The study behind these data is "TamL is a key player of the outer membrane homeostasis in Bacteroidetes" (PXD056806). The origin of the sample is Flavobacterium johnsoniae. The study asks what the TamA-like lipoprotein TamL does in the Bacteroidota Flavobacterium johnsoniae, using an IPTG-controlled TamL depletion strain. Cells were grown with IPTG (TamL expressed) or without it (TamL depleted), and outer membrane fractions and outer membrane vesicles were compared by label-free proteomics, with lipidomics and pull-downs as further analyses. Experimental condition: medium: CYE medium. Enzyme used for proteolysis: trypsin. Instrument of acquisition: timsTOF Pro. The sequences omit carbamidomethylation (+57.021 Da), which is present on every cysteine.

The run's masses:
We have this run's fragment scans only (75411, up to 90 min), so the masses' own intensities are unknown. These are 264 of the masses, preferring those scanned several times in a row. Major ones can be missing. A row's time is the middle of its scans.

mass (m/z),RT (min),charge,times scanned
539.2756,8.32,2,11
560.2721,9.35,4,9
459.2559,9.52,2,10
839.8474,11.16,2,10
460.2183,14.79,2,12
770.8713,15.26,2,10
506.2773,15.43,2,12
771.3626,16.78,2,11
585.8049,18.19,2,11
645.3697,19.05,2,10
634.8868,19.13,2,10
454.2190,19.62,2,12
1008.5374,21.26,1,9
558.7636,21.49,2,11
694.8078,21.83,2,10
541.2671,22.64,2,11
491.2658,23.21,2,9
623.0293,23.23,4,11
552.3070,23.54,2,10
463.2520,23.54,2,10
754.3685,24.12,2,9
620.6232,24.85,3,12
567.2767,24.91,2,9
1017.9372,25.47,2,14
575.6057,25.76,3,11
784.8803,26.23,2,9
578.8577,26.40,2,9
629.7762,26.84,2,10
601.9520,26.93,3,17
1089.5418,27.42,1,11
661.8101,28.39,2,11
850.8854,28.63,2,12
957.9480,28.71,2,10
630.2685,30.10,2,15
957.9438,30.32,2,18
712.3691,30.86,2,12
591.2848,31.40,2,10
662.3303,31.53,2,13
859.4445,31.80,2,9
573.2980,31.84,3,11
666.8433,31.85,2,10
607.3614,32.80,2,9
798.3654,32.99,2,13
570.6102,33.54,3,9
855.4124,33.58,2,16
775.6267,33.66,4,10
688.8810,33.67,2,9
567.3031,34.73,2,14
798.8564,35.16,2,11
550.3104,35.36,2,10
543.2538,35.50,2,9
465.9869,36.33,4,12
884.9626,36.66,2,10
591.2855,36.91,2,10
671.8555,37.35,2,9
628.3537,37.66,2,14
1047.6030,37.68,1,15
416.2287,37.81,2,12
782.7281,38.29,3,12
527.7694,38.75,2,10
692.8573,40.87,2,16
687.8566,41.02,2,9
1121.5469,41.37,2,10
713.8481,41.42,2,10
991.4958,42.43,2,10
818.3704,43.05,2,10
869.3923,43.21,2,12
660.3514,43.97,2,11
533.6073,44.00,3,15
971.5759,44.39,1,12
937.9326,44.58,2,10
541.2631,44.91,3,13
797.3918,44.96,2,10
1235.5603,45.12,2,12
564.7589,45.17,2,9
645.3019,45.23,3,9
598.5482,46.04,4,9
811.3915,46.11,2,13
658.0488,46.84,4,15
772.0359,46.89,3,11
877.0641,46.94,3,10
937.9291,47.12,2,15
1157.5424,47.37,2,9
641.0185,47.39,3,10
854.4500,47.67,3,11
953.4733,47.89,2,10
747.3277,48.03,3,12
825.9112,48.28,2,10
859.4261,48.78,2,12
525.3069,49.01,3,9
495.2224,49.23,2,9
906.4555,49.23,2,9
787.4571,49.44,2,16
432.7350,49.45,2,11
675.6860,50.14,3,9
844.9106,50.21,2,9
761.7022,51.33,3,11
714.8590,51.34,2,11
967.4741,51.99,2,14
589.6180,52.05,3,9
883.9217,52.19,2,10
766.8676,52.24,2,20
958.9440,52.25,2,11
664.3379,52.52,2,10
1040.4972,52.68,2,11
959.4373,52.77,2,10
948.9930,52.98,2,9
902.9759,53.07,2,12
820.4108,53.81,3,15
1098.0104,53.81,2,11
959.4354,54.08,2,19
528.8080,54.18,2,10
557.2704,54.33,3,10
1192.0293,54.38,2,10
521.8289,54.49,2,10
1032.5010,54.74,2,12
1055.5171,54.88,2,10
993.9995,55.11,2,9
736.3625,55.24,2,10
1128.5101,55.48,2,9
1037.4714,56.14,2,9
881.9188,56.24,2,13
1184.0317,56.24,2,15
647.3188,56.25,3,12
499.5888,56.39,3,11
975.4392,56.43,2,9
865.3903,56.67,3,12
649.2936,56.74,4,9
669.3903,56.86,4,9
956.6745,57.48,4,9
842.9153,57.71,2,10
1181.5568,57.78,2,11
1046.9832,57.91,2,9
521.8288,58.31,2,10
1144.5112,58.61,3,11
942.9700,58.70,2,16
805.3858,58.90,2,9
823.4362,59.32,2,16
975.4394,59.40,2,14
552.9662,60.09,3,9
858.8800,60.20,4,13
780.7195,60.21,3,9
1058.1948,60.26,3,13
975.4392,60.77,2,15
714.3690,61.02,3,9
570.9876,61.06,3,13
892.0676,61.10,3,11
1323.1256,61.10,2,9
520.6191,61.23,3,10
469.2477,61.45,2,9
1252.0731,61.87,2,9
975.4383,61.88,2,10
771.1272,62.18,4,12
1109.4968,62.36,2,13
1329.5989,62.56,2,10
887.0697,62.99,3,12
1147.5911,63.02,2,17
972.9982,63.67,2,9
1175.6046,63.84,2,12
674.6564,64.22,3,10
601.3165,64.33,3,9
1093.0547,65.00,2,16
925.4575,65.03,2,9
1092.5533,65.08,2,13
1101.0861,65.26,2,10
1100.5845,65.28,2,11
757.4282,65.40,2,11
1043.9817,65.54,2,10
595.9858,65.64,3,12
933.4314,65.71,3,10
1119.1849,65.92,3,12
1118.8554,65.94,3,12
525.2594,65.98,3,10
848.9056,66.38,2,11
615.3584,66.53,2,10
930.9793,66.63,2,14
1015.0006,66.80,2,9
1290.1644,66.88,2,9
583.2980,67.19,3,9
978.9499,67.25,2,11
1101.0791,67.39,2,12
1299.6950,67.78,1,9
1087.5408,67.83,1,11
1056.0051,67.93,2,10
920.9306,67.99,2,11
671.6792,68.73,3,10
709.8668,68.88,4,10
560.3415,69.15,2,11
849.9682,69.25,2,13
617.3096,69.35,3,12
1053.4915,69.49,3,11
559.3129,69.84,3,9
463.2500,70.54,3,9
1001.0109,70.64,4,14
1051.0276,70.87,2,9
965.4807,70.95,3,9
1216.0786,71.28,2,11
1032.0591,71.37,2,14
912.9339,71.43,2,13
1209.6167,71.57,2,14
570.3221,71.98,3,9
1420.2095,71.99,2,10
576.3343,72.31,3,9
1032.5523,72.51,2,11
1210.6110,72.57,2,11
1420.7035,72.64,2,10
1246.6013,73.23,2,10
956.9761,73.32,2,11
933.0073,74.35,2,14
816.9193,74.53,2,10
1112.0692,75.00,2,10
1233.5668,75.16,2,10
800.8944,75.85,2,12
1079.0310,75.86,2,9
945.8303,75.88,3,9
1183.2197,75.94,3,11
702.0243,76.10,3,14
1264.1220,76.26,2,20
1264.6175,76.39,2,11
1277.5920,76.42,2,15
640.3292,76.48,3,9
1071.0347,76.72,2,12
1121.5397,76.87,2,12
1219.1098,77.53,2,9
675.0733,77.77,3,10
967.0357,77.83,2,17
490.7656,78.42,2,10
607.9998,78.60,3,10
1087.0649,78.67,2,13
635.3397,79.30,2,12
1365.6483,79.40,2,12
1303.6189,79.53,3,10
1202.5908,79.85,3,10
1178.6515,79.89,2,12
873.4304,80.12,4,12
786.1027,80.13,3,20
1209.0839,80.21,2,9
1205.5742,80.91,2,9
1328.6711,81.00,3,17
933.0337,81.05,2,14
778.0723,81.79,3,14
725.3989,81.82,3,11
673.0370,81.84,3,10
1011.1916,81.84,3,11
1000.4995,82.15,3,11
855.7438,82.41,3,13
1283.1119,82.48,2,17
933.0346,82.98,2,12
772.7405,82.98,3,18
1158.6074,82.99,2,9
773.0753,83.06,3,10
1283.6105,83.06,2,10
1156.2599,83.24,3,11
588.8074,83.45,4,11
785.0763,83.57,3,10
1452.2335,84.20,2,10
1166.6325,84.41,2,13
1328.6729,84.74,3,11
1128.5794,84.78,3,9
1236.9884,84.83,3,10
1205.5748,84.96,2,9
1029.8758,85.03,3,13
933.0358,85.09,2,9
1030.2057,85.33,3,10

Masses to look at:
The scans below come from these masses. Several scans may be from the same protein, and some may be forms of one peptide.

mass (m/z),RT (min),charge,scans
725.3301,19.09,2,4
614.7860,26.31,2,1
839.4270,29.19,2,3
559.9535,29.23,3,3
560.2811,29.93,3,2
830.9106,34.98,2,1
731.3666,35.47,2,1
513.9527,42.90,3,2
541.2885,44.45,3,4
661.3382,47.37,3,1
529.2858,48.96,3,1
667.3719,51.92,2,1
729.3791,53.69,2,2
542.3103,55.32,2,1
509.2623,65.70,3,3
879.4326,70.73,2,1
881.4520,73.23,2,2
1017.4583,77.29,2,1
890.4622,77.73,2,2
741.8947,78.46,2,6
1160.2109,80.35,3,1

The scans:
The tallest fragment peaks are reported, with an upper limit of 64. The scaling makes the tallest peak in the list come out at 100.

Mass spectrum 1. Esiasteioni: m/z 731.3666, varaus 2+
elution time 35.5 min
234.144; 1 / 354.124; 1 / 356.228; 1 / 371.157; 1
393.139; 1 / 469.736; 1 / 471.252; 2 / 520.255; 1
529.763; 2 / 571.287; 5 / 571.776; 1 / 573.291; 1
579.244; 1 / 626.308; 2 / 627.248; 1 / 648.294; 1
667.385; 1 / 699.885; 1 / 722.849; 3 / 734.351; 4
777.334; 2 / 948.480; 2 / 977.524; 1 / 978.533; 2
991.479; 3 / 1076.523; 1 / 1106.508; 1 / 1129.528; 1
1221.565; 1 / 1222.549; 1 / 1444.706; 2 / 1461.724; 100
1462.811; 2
Hits: {"KINDTIEEEGWK": "90%"}
From: DUF3078 domain-containing protein (SAMN05444388_101769, A0A1M5HAW1)
Peaks accounted for:
  648.294 y5+
  777.334 y6+
  356.228 b3+
  471.252 b4+
  1129.528 b10+
  722.849 p-NH3++

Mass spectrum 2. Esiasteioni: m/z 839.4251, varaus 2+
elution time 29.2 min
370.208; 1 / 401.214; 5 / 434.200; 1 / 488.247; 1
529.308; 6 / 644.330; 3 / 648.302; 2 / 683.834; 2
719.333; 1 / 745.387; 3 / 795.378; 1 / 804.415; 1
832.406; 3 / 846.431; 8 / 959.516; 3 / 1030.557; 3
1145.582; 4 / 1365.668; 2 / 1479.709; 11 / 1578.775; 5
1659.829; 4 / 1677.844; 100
Hits: {"VVNGYDAITTDKPER": "99%"}
From: Large ribosomal subunit protein uL2 (rplB, A5FMZ7)
Peaks accounted for:
  401.214 y3+
  529.308 y4+
  644.330 y5+
  745.387 y6+
  846.431 y7+
  959.516 y8+
  1030.557 y9+
  1145.582 y10+
  1365.668 y12+
  1479.709 y13+
  1578.775 y14+
  370.208 b4+
  648.302 b6+
  719.333 b7+
  832.406 b8+
  1677.844 p+
  434.200 internal VNGY

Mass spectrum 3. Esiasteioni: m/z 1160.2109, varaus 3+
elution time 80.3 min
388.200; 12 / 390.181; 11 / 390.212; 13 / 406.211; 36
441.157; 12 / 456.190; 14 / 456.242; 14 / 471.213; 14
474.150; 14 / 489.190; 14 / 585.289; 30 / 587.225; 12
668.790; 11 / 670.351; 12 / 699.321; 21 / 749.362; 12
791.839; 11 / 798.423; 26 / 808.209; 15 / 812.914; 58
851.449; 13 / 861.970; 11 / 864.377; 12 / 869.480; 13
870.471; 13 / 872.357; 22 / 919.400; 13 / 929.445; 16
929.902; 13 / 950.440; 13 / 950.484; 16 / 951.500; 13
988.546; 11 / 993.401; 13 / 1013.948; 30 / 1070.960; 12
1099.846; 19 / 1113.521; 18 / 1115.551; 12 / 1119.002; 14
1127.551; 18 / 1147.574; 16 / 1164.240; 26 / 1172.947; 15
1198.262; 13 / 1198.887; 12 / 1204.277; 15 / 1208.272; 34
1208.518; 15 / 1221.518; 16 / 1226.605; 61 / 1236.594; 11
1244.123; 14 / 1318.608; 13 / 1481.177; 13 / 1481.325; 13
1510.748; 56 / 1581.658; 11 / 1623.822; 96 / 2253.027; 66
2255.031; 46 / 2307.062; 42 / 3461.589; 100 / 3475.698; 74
Hits: {"LNDIENQTNAILNGLIYEDNDIEDDDIQMK": "90%"}
From: Hypothetical lipoprotein (Fjoh_1666, A5FJC3)
Peaks accounted for:
  406.211 y3+
  749.362 y6+
  864.377 y7+
  993.401 y8+
  1221.518 y10+
  2253.027 y19+
  456.242 b4+
  585.289 b5+
  699.321 b6+
  1113.521 b10+
  1226.605 b11+
  1510.748 b14+
  1623.822 b15+
  388.200 y3-H2O+
  919.400 y15-H2O++
  474.150 internal EDND

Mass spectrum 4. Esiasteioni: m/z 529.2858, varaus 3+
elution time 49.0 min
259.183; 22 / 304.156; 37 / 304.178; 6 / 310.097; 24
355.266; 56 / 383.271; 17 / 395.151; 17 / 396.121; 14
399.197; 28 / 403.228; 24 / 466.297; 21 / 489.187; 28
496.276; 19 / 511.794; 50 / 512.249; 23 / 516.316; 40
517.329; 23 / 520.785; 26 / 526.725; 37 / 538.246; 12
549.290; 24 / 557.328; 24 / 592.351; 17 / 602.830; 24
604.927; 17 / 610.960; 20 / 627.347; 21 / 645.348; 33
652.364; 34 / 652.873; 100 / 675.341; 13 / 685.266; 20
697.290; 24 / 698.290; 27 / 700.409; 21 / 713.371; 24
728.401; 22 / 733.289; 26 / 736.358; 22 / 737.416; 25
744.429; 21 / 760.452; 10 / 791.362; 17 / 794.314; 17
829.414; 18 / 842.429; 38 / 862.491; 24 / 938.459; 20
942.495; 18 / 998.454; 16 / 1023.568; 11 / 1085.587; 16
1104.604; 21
Hits: {"KLIDNEEVEIVER": "99%"}
From: Zinc finger, SWIM domain protein (Fjoh_4732, A5FAP2)
Peaks accounted for:
  304.156 y2+
  403.228 y3+
  516.316 y4+
  645.348 y5+
  744.429 y6+
  355.266 b3+
  713.371 b6+
  842.429 b7+
  627.347 y5-H2O+

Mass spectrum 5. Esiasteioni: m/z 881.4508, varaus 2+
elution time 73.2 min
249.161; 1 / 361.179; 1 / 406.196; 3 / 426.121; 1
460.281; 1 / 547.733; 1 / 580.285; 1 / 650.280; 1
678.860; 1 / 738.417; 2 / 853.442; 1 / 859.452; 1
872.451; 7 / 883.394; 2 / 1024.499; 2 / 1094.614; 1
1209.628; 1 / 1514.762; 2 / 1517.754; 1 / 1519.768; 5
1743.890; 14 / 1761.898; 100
Hits: {"EIYFDKLDYVLDTK": "99%"}
From: Hypothetical lipoprotein (Fjoh_1666, A5FJC3)
Peaks accounted for:
  738.417 y6+
  853.442 y7+
  1094.614 y9+
  1209.628 y10+
  678.860 y11++
  1519.768 y12+
  406.196 b3+
  1024.499 b8+
  1514.762 b12+
  650.280 b5-H2O+
  872.451 p-H2O++
  1761.898 p+

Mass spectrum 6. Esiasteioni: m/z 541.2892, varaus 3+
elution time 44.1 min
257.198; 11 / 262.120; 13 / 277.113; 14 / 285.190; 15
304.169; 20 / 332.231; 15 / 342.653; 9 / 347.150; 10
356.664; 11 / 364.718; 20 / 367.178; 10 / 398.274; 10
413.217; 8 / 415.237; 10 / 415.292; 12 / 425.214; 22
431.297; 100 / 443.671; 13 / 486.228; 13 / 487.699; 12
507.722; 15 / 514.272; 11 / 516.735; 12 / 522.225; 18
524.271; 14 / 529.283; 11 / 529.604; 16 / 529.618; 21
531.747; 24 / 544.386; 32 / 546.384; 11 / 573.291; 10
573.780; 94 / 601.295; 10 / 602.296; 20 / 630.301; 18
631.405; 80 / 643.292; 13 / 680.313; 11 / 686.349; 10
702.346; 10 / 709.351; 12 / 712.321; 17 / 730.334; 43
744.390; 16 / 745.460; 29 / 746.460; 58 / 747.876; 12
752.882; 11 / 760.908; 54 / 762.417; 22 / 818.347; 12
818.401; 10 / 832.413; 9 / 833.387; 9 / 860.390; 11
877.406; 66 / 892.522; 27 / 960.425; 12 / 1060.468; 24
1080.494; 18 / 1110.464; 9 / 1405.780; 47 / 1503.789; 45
Hits: {"TDDRLEFNSIVGKK": "99%"}
From: DUF3078 domain-containing protein (SAMN05444388_101769, A0A1M5HAW1)
Peaks accounted for:
  332.231 y3+
  431.297 y4+
  544.386 y5+
  631.405 y6+
  745.460 y7+
  892.522 y8+
  1405.780 y12+
  760.908 y13++
  601.295 b5+
  730.334 b6+
  877.406 b7+
  257.198 y2-H2O+
  364.718 y7-NH3++
  1503.789 y13-NH3+
  712.321 b6-H2O+
  356.664 b6-H2O++
  860.390 b7-NH3+
  1060.468 b9-H2O+
  702.346 a6+
  262.120 internal FN
  285.190 internal VGK
  398.274 internal IVGK

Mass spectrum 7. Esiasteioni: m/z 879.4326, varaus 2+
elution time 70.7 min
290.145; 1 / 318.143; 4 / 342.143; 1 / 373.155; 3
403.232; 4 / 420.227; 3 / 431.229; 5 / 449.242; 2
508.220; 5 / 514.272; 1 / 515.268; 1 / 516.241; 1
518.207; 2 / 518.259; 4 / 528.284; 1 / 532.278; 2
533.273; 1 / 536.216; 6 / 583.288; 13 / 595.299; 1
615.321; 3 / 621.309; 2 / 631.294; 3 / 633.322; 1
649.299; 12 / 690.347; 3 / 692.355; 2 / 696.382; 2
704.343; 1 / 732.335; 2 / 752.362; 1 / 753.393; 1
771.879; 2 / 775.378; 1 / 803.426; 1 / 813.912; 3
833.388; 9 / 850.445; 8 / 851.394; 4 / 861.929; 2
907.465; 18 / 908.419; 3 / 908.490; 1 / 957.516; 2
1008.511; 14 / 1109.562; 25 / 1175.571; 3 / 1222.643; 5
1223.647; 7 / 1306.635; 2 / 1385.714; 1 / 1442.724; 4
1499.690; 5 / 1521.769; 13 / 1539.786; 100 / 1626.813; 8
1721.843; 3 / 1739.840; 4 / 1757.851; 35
Hits: {"MSPGYLTTGPGIYWSK": "99%"}
From: DUF3078 domain-containing protein (SAMN05444388_101769, A0A1M5HAW1)
Peaks accounted for:
  420.227 y3+
  583.288 y4+
  753.393 y6+
  850.445 y7+
  907.465 y8+
  1008.511 y9+
  1109.562 y10+
  1222.643 y11+
  1385.714 y12+
  1442.724 y13+
  1539.786 y14+
  1626.813 y15+
  813.912 y15++
  373.155 b4+
  536.216 b5+
  649.299 b6+
  851.394 b8+
  908.419 b9+
  1175.571 b12+
  1521.769 y14-H2O+
  518.207 b5-H2O+
  631.294 b6-H2O+
  732.335 b7-H2O+
  833.388 b8-H2O+
  508.220 a5+
  621.309 a6+
  1757.851 p+
  318.143 internal PGY
  431.229 internal PGYL
  532.278 internal PGYLT
  633.322 internal PGYLTT
  704.343 internal PGIYWS
  1223.647 y11+ M+1

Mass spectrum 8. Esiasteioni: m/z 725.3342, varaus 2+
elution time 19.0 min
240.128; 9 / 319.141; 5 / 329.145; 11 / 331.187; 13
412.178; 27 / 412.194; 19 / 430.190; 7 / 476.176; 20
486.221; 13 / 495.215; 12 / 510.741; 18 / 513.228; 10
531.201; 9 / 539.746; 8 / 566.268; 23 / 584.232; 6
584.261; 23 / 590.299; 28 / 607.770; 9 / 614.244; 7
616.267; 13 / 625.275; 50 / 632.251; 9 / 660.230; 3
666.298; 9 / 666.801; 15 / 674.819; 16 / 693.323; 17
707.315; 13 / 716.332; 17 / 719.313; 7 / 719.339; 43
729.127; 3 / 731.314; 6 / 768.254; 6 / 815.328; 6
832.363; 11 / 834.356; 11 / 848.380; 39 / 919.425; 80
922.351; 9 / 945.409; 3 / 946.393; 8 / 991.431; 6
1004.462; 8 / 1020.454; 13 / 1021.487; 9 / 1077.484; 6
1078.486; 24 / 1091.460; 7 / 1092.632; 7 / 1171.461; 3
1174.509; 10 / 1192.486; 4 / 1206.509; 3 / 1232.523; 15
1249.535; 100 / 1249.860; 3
Hits: {"TVGDGTAEEGAMSPK": "99%"}
From: Type I phosphodiesterase/nucleotide pyrophosphatase (Fjoh_0023, A5FP14)
Peaks accounted for:
  590.299 y6+
  719.339 y7+
  848.380 y8+
  919.425 y9+
  1020.454 y10+
  510.741 y10++
  1077.484 y11+
  1249.535 y13+
  625.275 y13++
  674.819 y14++
  430.190 b5+
  731.314 b8+
  1206.509 b13+
  1174.509 y12-H2O+
  1232.523 y13-NH3+
  616.267 y13-H2O++
  666.298 y14-NH3++
  412.178 b5-H2O+
  513.228 b6-H2O+
  584.261 b7-H2O+
  716.332 p-H2O++
  329.145 internal VGDG

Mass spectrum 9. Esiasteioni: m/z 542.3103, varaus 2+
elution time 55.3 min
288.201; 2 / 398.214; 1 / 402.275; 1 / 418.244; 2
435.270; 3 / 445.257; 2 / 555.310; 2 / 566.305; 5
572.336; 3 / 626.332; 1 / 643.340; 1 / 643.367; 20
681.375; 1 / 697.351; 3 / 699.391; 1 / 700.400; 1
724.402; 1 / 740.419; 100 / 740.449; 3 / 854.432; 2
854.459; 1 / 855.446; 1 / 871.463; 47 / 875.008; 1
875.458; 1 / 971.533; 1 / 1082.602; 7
Hits: {"IVMPAHFLR": "99%"}
From: Acyl-[acyl-carrier-protein] desaturase (SAMN05444388_108145, A0A1M6PN58)
Peaks accounted for:
  288.201 y2+
  435.270 y3+
  572.336 y4+
  643.367 y5+
  740.419 y6+
  871.463 y7+
  418.244 y3-NH3+
  555.310 y4-NH3+
  626.332 y5-NH3+
  854.432 y7-NH3+
  566.305 internal PAHFL

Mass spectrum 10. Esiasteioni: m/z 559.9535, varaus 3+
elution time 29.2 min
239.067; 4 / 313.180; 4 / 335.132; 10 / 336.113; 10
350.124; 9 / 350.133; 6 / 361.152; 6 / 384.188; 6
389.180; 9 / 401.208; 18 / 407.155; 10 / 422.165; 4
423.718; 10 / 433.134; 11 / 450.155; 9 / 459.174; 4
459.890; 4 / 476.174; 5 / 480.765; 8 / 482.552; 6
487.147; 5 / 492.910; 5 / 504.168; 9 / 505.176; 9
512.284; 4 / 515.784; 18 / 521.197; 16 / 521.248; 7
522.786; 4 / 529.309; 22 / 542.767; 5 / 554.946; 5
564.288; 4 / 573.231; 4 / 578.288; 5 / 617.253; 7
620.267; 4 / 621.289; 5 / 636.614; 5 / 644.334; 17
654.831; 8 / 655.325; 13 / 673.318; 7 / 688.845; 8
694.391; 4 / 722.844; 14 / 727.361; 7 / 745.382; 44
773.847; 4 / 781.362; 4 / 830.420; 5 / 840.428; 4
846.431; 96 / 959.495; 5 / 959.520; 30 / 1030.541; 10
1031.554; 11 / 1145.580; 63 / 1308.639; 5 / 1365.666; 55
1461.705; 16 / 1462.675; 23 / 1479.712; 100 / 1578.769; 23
The same neutral mass as scan 2, in a different charge state and at about the same time. Recurring here: scan 2's y6+, y7+, y8+, y9+, y10+, y12+, y13+ and y14+.
Hits: {"VVNGYDAITTDKPER": "99%"}
From: Large ribosomal subunit protein uL2 (rplB, A5FMZ7)
Peaks accounted for:
  401.208 y3+
  529.309 y4+
  644.334 y5+
  745.382 y6+
  846.431 y7+
  423.718 y7++
  959.520 y8+
  1030.541 y9+
  515.784 y9++
  1145.580 y10+
  1308.639 y11+
  654.831 y11++
  1365.666 y12+
  1479.712 y13+
  1578.769 y14+
  384.188 y3-NH3+
  512.284 y4-NH3+
  727.361 y6-H2O+
  564.288 y10-H2O++
  1461.705 y13-H2O+
  1462.675 y13-NH3+
  335.132 internal NGY
  350.133 internal YDA
  407.155 internal GYDA

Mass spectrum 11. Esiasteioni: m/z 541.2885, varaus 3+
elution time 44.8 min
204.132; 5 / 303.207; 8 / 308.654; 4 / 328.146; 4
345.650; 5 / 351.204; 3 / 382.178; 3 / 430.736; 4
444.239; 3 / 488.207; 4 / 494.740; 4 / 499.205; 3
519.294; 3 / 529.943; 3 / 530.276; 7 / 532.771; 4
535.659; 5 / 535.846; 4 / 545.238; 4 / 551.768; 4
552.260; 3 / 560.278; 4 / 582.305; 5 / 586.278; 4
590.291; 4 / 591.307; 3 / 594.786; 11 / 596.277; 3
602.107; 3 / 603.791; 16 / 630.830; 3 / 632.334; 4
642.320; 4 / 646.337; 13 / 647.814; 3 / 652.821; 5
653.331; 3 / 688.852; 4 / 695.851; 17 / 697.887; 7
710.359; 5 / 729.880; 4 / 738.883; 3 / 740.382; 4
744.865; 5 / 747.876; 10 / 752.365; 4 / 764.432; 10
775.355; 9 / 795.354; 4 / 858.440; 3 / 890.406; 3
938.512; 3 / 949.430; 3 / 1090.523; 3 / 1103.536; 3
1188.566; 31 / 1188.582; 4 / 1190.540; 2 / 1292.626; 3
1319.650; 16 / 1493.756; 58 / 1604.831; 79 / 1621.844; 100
Hits: {"KTDDRLEFNSIVGK": "99%"}
From: DUF3078 domain-containing protein (SAMN05444388_101769, A0A1M5HAW1)
Peaks accounted for:
  204.132 y2+
  303.207 y3+
  764.432 y7+
  1493.756 y13+
  308.654 b5++
  858.440 b7+
  560.278 b9++
  603.791 b10++
  1319.650 b11+
  630.830 y11-NH3++
  738.883 y13-NH3++
  328.146 b3-NH3+
  494.740 b8-NH3++
  551.768 b9-NH3++
  1188.566 b10-H2O+
  594.786 b10-H2O++
  1621.844 p+
  488.207 internal TDDR

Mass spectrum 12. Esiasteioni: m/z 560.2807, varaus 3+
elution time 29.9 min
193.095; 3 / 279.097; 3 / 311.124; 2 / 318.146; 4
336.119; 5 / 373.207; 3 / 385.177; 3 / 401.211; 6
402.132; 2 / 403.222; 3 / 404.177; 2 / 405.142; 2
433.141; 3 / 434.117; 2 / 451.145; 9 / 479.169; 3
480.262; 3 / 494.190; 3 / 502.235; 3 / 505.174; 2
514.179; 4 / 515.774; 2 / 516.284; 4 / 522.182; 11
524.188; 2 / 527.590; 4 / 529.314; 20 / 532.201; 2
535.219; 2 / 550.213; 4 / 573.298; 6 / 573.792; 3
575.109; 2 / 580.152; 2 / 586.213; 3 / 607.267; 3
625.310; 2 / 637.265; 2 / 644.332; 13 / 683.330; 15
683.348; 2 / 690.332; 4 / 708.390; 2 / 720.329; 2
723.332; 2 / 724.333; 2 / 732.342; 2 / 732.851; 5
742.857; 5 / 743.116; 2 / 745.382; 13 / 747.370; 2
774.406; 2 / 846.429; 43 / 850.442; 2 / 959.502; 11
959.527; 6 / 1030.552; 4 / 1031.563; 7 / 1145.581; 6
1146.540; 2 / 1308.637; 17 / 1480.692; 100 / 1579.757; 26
Relative to scan 10, the neutral mass is about 0.98 Da heavier. Shared peaks include that scan's y5+, y6+, y7+, y8+, y9+, y9++, y10+ and y11+. Moved by the same mass: that scan's y13+ to 1480.692, y14+ to 1579.757.
Hits: {"VVN(deam)GYDAITTDKPER": "98%"}
From: Large ribosomal subunit protein uL2 (rplB, A5FMZ7)
Peaks accounted for:
  401.211 y3+
  529.314 y4+
  644.332 y5+
  745.382 y6+
  846.429 y7+
  959.527 y8+
  480.262 y8++
  1030.552 y9+
  515.774 y9++
  1145.581 y10+
  573.298 y10++
  1308.637 y11+
  683.330 y12++
  1480.692 y13+
  1579.757 y14+
  720.329 b7+
  732.342 y13-NH3++
  279.097 internal YD
  336.119 internal N(deam)GY
  451.145 internal N(deam)GYD

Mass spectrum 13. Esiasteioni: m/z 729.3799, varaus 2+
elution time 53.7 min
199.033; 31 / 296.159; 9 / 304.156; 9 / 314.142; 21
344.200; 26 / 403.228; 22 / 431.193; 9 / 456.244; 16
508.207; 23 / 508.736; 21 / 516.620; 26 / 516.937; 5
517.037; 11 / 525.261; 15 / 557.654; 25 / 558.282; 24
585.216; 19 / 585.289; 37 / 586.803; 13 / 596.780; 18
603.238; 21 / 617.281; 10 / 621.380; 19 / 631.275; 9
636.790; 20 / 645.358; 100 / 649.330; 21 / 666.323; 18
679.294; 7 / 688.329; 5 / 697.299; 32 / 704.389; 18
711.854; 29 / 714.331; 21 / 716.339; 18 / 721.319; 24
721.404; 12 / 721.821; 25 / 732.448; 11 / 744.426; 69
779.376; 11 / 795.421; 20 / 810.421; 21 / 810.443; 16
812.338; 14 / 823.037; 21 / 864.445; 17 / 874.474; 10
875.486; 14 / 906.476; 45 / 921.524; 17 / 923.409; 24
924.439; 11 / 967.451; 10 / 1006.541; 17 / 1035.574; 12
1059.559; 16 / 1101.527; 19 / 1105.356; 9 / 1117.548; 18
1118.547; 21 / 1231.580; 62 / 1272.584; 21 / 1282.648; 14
Against scan 4, the neutral mass is about 128.09 Da lighter. The peaks in common include that scan's y3+, y5+ and y6+. Moved by the same mass: that scan's b6+ to 585.289 (b5+ here), b7+ to 714.331 (b6+ here).
Hits: {"LIDNEEVEIVER": "99%"}
From: Zinc finger, SWIM domain protein (Fjoh_4732, A5FAP2)
Peaks accounted for:
  403.228 y3+
  645.358 y5+
  744.426 y6+
  1231.580 y10+
  456.244 b4+
  585.289 b5+
  714.331 b6+
  697.299 b6-NH3+
  924.439 b8-H2O+

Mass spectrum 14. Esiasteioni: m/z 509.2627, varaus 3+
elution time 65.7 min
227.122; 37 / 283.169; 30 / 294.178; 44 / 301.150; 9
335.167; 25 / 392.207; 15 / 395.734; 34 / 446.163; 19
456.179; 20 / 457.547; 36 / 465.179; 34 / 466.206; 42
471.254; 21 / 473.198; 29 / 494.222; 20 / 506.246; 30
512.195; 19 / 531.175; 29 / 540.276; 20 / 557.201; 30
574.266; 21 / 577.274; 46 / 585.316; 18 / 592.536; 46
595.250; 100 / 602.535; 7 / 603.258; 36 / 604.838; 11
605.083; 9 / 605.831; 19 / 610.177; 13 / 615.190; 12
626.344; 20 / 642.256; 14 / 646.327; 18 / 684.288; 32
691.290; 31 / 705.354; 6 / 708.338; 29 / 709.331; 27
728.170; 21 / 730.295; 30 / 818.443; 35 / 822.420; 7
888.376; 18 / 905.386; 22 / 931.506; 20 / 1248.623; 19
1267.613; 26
Hits: {"LKNDSFLLEMGMK": "90%"}
From: Hypothetical lipoprotein (Fjoh_1666, A5FJC3)
Peaks accounted for:
  595.250 y5+
  708.338 y6+
  471.254 b4+
  705.354 b6+
  818.443 b7+
  1248.623 b11+
  227.122 b4-H2O++
  540.276 b5-H2O+

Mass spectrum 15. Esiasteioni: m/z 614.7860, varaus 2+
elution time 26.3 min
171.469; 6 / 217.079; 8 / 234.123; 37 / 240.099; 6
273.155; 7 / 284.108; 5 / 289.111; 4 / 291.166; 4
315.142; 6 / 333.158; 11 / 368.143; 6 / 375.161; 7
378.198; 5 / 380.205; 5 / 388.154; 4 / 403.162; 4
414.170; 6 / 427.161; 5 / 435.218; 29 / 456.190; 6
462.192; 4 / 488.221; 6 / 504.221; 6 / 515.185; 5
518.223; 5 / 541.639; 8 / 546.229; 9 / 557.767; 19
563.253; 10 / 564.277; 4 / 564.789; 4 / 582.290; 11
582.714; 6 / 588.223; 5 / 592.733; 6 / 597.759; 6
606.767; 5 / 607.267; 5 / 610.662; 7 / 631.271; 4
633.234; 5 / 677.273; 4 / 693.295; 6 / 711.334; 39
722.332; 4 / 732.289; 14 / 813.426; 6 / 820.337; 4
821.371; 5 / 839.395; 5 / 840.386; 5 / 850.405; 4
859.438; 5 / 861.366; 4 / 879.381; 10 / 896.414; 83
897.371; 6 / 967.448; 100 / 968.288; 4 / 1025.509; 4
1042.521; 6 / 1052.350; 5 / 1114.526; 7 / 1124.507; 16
Hits: {"NFAGQEFGSGSK": "99%"}
From: Hypothetical lipoprotein (Fjoh_1666, A5FJC3)
Peaks accounted for:
  291.166 y3+
  378.198 y4+
  435.218 y5+
  582.290 y6+
  711.334 y7+
  839.395 y8+
  896.414 y9+
  967.448 y10+
  1114.526 y11+
  557.767 y11++
  333.158 b3+
  273.155 y3-H2O+
  564.277 y6-H2O+
  821.371 y8-H2O+
  879.381 y9-NH3+
  315.142 b3-H2O+
  234.123 a2+

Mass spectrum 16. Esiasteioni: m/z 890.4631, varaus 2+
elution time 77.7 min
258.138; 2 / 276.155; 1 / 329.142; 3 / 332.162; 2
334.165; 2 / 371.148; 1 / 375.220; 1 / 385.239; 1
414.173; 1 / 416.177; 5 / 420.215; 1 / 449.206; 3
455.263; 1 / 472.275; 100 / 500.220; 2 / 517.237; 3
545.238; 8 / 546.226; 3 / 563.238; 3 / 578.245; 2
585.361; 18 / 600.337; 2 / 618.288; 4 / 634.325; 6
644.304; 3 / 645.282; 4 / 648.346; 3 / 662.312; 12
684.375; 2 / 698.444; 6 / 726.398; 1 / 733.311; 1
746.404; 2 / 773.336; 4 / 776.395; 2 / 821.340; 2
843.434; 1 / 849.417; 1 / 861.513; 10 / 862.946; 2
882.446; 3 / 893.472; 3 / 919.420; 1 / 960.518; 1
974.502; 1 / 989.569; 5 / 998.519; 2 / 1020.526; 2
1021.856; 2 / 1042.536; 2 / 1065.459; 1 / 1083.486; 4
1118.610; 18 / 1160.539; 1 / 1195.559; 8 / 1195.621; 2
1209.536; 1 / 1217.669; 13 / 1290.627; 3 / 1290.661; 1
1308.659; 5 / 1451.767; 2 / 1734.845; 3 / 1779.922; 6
Hits: {"NVDSFVEQYLIPVEK": "99%"}
From: Acyl-[acyl-carrier-protein] desaturase (SAMN05444388_108145, A0A1M6PN58)
Peaks accounted for:
  276.155 y2+
  375.220 y3+
  472.275 y4+
  585.361 y5+
  698.444 y6+
  861.513 y7+
  989.569 y8+
  1118.610 y9+
  1217.669 y10+
  1451.767 y12+
  726.398 y12++
  329.142 b3+
  416.177 b4+
  563.238 b5+
  662.312 b6+
  919.420 b8+
  1195.559 b10+
  1308.659 b11+
  600.337 y10-H2O++
  545.238 b5-H2O+
  546.226 b5-NH3+
  644.304 b6-H2O+
  645.282 b6-NH3+
  773.336 b7-H2O+
  1065.459 b9-NH3+
  1290.627 b11-H2O+
  1779.922 p+

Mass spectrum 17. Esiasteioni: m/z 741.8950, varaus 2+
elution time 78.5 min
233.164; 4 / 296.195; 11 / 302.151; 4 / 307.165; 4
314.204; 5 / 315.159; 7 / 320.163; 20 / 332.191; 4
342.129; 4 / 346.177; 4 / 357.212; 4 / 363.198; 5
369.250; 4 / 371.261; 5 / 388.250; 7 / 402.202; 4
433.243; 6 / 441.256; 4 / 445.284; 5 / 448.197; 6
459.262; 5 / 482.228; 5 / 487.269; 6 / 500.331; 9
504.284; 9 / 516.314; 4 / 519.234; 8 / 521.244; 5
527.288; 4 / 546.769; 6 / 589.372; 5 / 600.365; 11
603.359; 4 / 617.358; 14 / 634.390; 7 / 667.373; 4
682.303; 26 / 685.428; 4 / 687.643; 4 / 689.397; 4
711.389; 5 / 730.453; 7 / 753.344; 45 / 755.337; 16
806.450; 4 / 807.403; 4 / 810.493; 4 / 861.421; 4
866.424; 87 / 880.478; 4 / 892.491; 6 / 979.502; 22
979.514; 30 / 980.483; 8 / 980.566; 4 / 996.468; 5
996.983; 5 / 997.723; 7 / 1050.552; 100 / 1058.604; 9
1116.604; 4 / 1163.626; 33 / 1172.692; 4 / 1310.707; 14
Hits: {"TAFIALLAYADGEK": "99%"}
From: Large ribosomal subunit protein uL2 (rplB, A5FMZ7)
Peaks accounted for:
  448.197 y4+
  519.234 y5+
  682.303 y6+
  753.344 y7+
  866.424 y8+
  979.514 y9+
  1050.552 y10+
  1163.626 y11+
  1310.707 y12+
  320.163 b3+
  433.243 b4+
  504.284 b5+
  617.358 b6+
  730.453 b7+
  302.151 b3-H2O+
  589.372 a6+
  369.250 internal ALLA
  445.284 internal FIAL

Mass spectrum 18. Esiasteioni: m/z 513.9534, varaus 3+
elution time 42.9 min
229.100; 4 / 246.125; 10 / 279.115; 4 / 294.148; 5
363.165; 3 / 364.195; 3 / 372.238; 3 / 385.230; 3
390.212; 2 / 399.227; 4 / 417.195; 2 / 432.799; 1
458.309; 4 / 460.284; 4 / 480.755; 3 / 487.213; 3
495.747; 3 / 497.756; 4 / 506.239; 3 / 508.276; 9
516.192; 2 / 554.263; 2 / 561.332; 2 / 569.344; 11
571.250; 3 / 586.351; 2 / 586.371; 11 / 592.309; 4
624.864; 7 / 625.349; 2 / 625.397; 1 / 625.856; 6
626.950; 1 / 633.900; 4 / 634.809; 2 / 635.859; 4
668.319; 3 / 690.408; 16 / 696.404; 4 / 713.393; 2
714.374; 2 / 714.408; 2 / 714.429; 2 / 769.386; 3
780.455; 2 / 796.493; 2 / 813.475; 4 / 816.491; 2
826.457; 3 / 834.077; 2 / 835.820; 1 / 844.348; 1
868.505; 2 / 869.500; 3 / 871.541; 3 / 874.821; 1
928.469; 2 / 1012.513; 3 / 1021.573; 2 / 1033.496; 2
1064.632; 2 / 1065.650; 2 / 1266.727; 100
Hits: {"CIELRPGQGAVIAR": "99%"}
From: Large ribosomal subunit protein uL2 (rplB, A5FMZ7)
Peaks accounted for:
  458.309 y4+
  586.371 y6+
  714.429 y7+
  868.505 y9+
  569.344 y11++
  1266.727 y12+
  690.408 y13++
  624.864 y12-H2O++
  625.349 y12-NH3++
  246.125 a2+
  508.276 p-NH3+++

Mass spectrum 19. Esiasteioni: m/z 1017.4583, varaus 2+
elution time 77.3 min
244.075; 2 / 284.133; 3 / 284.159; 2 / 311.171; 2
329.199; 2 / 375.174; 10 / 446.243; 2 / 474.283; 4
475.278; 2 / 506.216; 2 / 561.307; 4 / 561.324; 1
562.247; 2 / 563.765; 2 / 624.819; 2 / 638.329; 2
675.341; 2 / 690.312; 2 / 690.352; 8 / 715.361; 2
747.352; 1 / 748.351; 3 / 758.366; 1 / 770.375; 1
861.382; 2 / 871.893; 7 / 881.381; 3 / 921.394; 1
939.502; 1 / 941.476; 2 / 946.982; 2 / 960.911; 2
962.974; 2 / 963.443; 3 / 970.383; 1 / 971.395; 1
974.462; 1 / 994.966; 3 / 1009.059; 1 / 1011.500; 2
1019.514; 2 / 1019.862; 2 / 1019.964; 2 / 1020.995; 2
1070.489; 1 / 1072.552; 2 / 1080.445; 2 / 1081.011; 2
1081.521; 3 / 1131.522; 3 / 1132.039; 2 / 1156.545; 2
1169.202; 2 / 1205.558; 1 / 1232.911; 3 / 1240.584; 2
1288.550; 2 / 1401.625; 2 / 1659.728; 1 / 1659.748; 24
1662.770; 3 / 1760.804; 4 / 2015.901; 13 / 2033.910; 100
Hits: {"ICTPFQMSDTYESWLR": "99%"}
From: Hypothetical lipoprotein (Fjoh_1666, A5FJC3)
Peaks accounted for:
  474.283 y3+
  561.307 y4+
  690.352 y5+
  1156.545 y9+
  1659.748 y13+
  1760.804 y14+
  960.911 y15++
  375.174 b3+
  747.352 b6+
  1080.445 b9+
  871.893 y14-H2O++
  2033.910 p+

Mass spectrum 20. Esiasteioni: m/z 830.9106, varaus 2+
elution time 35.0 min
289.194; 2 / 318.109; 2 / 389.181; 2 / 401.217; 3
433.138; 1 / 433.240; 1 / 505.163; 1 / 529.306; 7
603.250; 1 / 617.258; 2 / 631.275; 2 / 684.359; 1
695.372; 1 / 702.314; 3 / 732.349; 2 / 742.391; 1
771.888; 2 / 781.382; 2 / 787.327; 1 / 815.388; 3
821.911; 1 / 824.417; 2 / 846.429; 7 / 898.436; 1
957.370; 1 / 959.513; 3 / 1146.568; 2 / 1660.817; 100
Hits: {"VVN(-nh3)GYDAITTDKPER": "35%", "anything else": "65%"}
From: Large ribosomal subunit protein uL2 (rplB, A5FMZ7), if the peptide is right
Peaks accounted for:
  401.217 y3+
  529.306 y4+
  846.429 y7+
  959.513 y8+
  781.382 y14++
  631.275 b6+
  702.314 b7+
  815.388 b8+
  898.436 b9-H2O+
  821.911 p-H2O++
  1660.817 p+
  318.109 internal N(-nh3)GY
  433.138 internal N(-nh3)GYD

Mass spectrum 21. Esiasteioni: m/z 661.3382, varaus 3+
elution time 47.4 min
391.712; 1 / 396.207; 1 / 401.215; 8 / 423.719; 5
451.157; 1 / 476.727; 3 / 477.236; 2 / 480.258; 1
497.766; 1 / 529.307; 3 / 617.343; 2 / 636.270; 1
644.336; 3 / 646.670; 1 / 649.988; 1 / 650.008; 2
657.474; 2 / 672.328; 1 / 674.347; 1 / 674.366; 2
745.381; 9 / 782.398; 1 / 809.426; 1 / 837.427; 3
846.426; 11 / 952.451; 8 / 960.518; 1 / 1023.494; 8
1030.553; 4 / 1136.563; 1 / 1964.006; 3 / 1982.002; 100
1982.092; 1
Against scan 12, this peptide measures about 303.17 Da heavier. Recurring here: scan 12's y3+, y4+, y5+, y6+, y7+, y8++ and y9+. Shifted by that mass: that scan's b7+ to 1023.494 (b9+ here).
Hits: {"FRVVN(deam)GYDAITTDKPER": "90%"}
From: Large ribosomal subunit protein uL2 (rplB, A5FMZ7)
Peaks accounted for:
  401.215 y3+
  529.307 y4+
  644.336 y5+
  745.381 y6+
  846.426 y7+
  423.719 y7++
  480.258 y8++
  1030.553 y9+
  617.343 b5+
  674.366 b6+
  837.427 b7+
  952.451 b8+
  476.727 b8++
  1023.494 b9+
  1136.563 b10+
  782.398 b14-H2O++
  809.426 a7+
  1982.002 p+

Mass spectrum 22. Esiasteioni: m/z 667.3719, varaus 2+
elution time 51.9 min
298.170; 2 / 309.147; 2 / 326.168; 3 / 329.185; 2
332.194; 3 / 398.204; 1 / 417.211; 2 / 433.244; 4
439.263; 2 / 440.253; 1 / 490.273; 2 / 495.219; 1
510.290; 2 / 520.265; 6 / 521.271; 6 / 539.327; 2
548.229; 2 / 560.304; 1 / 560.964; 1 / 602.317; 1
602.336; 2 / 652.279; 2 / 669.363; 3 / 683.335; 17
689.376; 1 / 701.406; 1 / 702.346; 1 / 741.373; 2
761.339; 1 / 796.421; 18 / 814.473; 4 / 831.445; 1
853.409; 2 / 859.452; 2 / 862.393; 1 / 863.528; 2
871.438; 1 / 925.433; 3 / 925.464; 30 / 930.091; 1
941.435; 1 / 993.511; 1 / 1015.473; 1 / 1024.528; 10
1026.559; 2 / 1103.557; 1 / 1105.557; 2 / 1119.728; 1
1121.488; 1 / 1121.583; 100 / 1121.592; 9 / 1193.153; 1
Hits: {"IVPVEIYSTNAK": "99%"}
From: Hypothetical lipoprotein (Fjoh_1666, A5FJC3)
Peaks accounted for:
  332.194 y3+
  433.244 y4+
  683.335 y6+
  796.421 y7+
  925.464 y8+
  1024.528 y9+
  1121.583 y10+
  814.473 b7+
  602.317 y11-NH3++

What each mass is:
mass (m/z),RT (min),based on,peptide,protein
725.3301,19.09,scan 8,TVGDGTAEEGAMSPK,Type I phosphodiesterase/nucleotide pyrophosphatase (A5FP14)
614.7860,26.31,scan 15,NFAGQEFGSGSK,Hypothetical lipoprotein (A5FJC3)
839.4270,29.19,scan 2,VVNGYDAITTDKPER,rplB
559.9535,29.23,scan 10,VVNGYDAITTDKPER,rplB
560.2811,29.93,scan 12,VVN(deam)GYDAITTDKPER,rplB
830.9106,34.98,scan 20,VVN(-nh3)GYDAITTDKPER (only a guess),"rplB, if the peptide is right"
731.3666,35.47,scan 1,KINDTIEEEGWK,DUF3078 domain-containing protein (A0A1M5HAW1)
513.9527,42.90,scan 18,CIELRPGQGAVIAR,rplB
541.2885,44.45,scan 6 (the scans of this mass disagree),TDDRLEFNSIVGKK,DUF3078 domain-containing protein (A0A1M5HAW1)
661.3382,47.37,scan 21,FRVVN(deam)GYDAITTDKPER,rplB
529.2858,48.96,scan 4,KLIDNEEVEIVER,"Zinc finger, SWIM domain protein (A5FAP2)"
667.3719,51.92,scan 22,IVPVEIYSTNAK,Hypothetical lipoprotein (A5FJC3)
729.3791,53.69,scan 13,LIDNEEVEIVER,"Zinc finger, SWIM domain protein (A5FAP2)"
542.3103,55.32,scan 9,IVMPAHFLR,Acyl-[acyl-carrier-protein] desaturase (A0A1M6PN58)
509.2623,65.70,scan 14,LKNDSFLLEMGMK,Hypothetical lipoprotein (A5FJC3)
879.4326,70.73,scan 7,MSPGYLTTGPGIYWSK,DUF3078 domain-containing protein (A0A1M5HAW1)
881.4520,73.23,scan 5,EIYFDKLDYVLDTK,Hypothetical lipoprotein (A5FJC3)
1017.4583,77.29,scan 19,ICTPFQMSDTYESWLR,Hypothetical lipoprotein (A5FJC3)
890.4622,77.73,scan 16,NVDSFVEQYLIPVEK,Acyl-[acyl-carrier-protein] desaturase (A0A1M6PN58)
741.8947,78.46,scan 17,TAFIALLAYADGEK,rplB
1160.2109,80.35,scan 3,LNDIENQTNAILNGLIYEDNDIEDDDIQMK,Hypothetical lipoprotein (A5FJC3)

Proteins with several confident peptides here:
- Scans 1, 6, 7 and 11: 4 peptides of DUF3078 domain-containing protein (SAMN05444388_101769, A0A1M5HAW1). These scans cover residues 36-47, 112-126 and 166-181 of its 316 residues.
- Scans 2, 10, 12, 17, 18 and 21: 4 peptides of Large ribosomal subunit protein uL2 (rplB, A5FMZ7). These scans cover residues 15-31, 88-101 and 143-156 of its 274 residues. Scan 20 may belong here too.
- Scans 3, 5, 14, 15, 19 and 22: 6 peptides of Hypothetical lipoprotein (Fjoh_1666, A5FJC3). These scans cover residues 55-84, 218-258, 310-321 and 365-378 of its 468 residues.
- Scans 4 and 13: 2 peptides of Zinc finger, SWIM domain protein (Fjoh_4732, A5FAP2). These scans cover residues 377-389 of its 442 residues.
- Scans 9 and 16: 2 peptides of Acyl-[acyl-carrier-protein] desaturase (SAMN05444388_108145, A0A1M6PN58). These scans cover residues 17-31 and 233-241 of its 330 residues.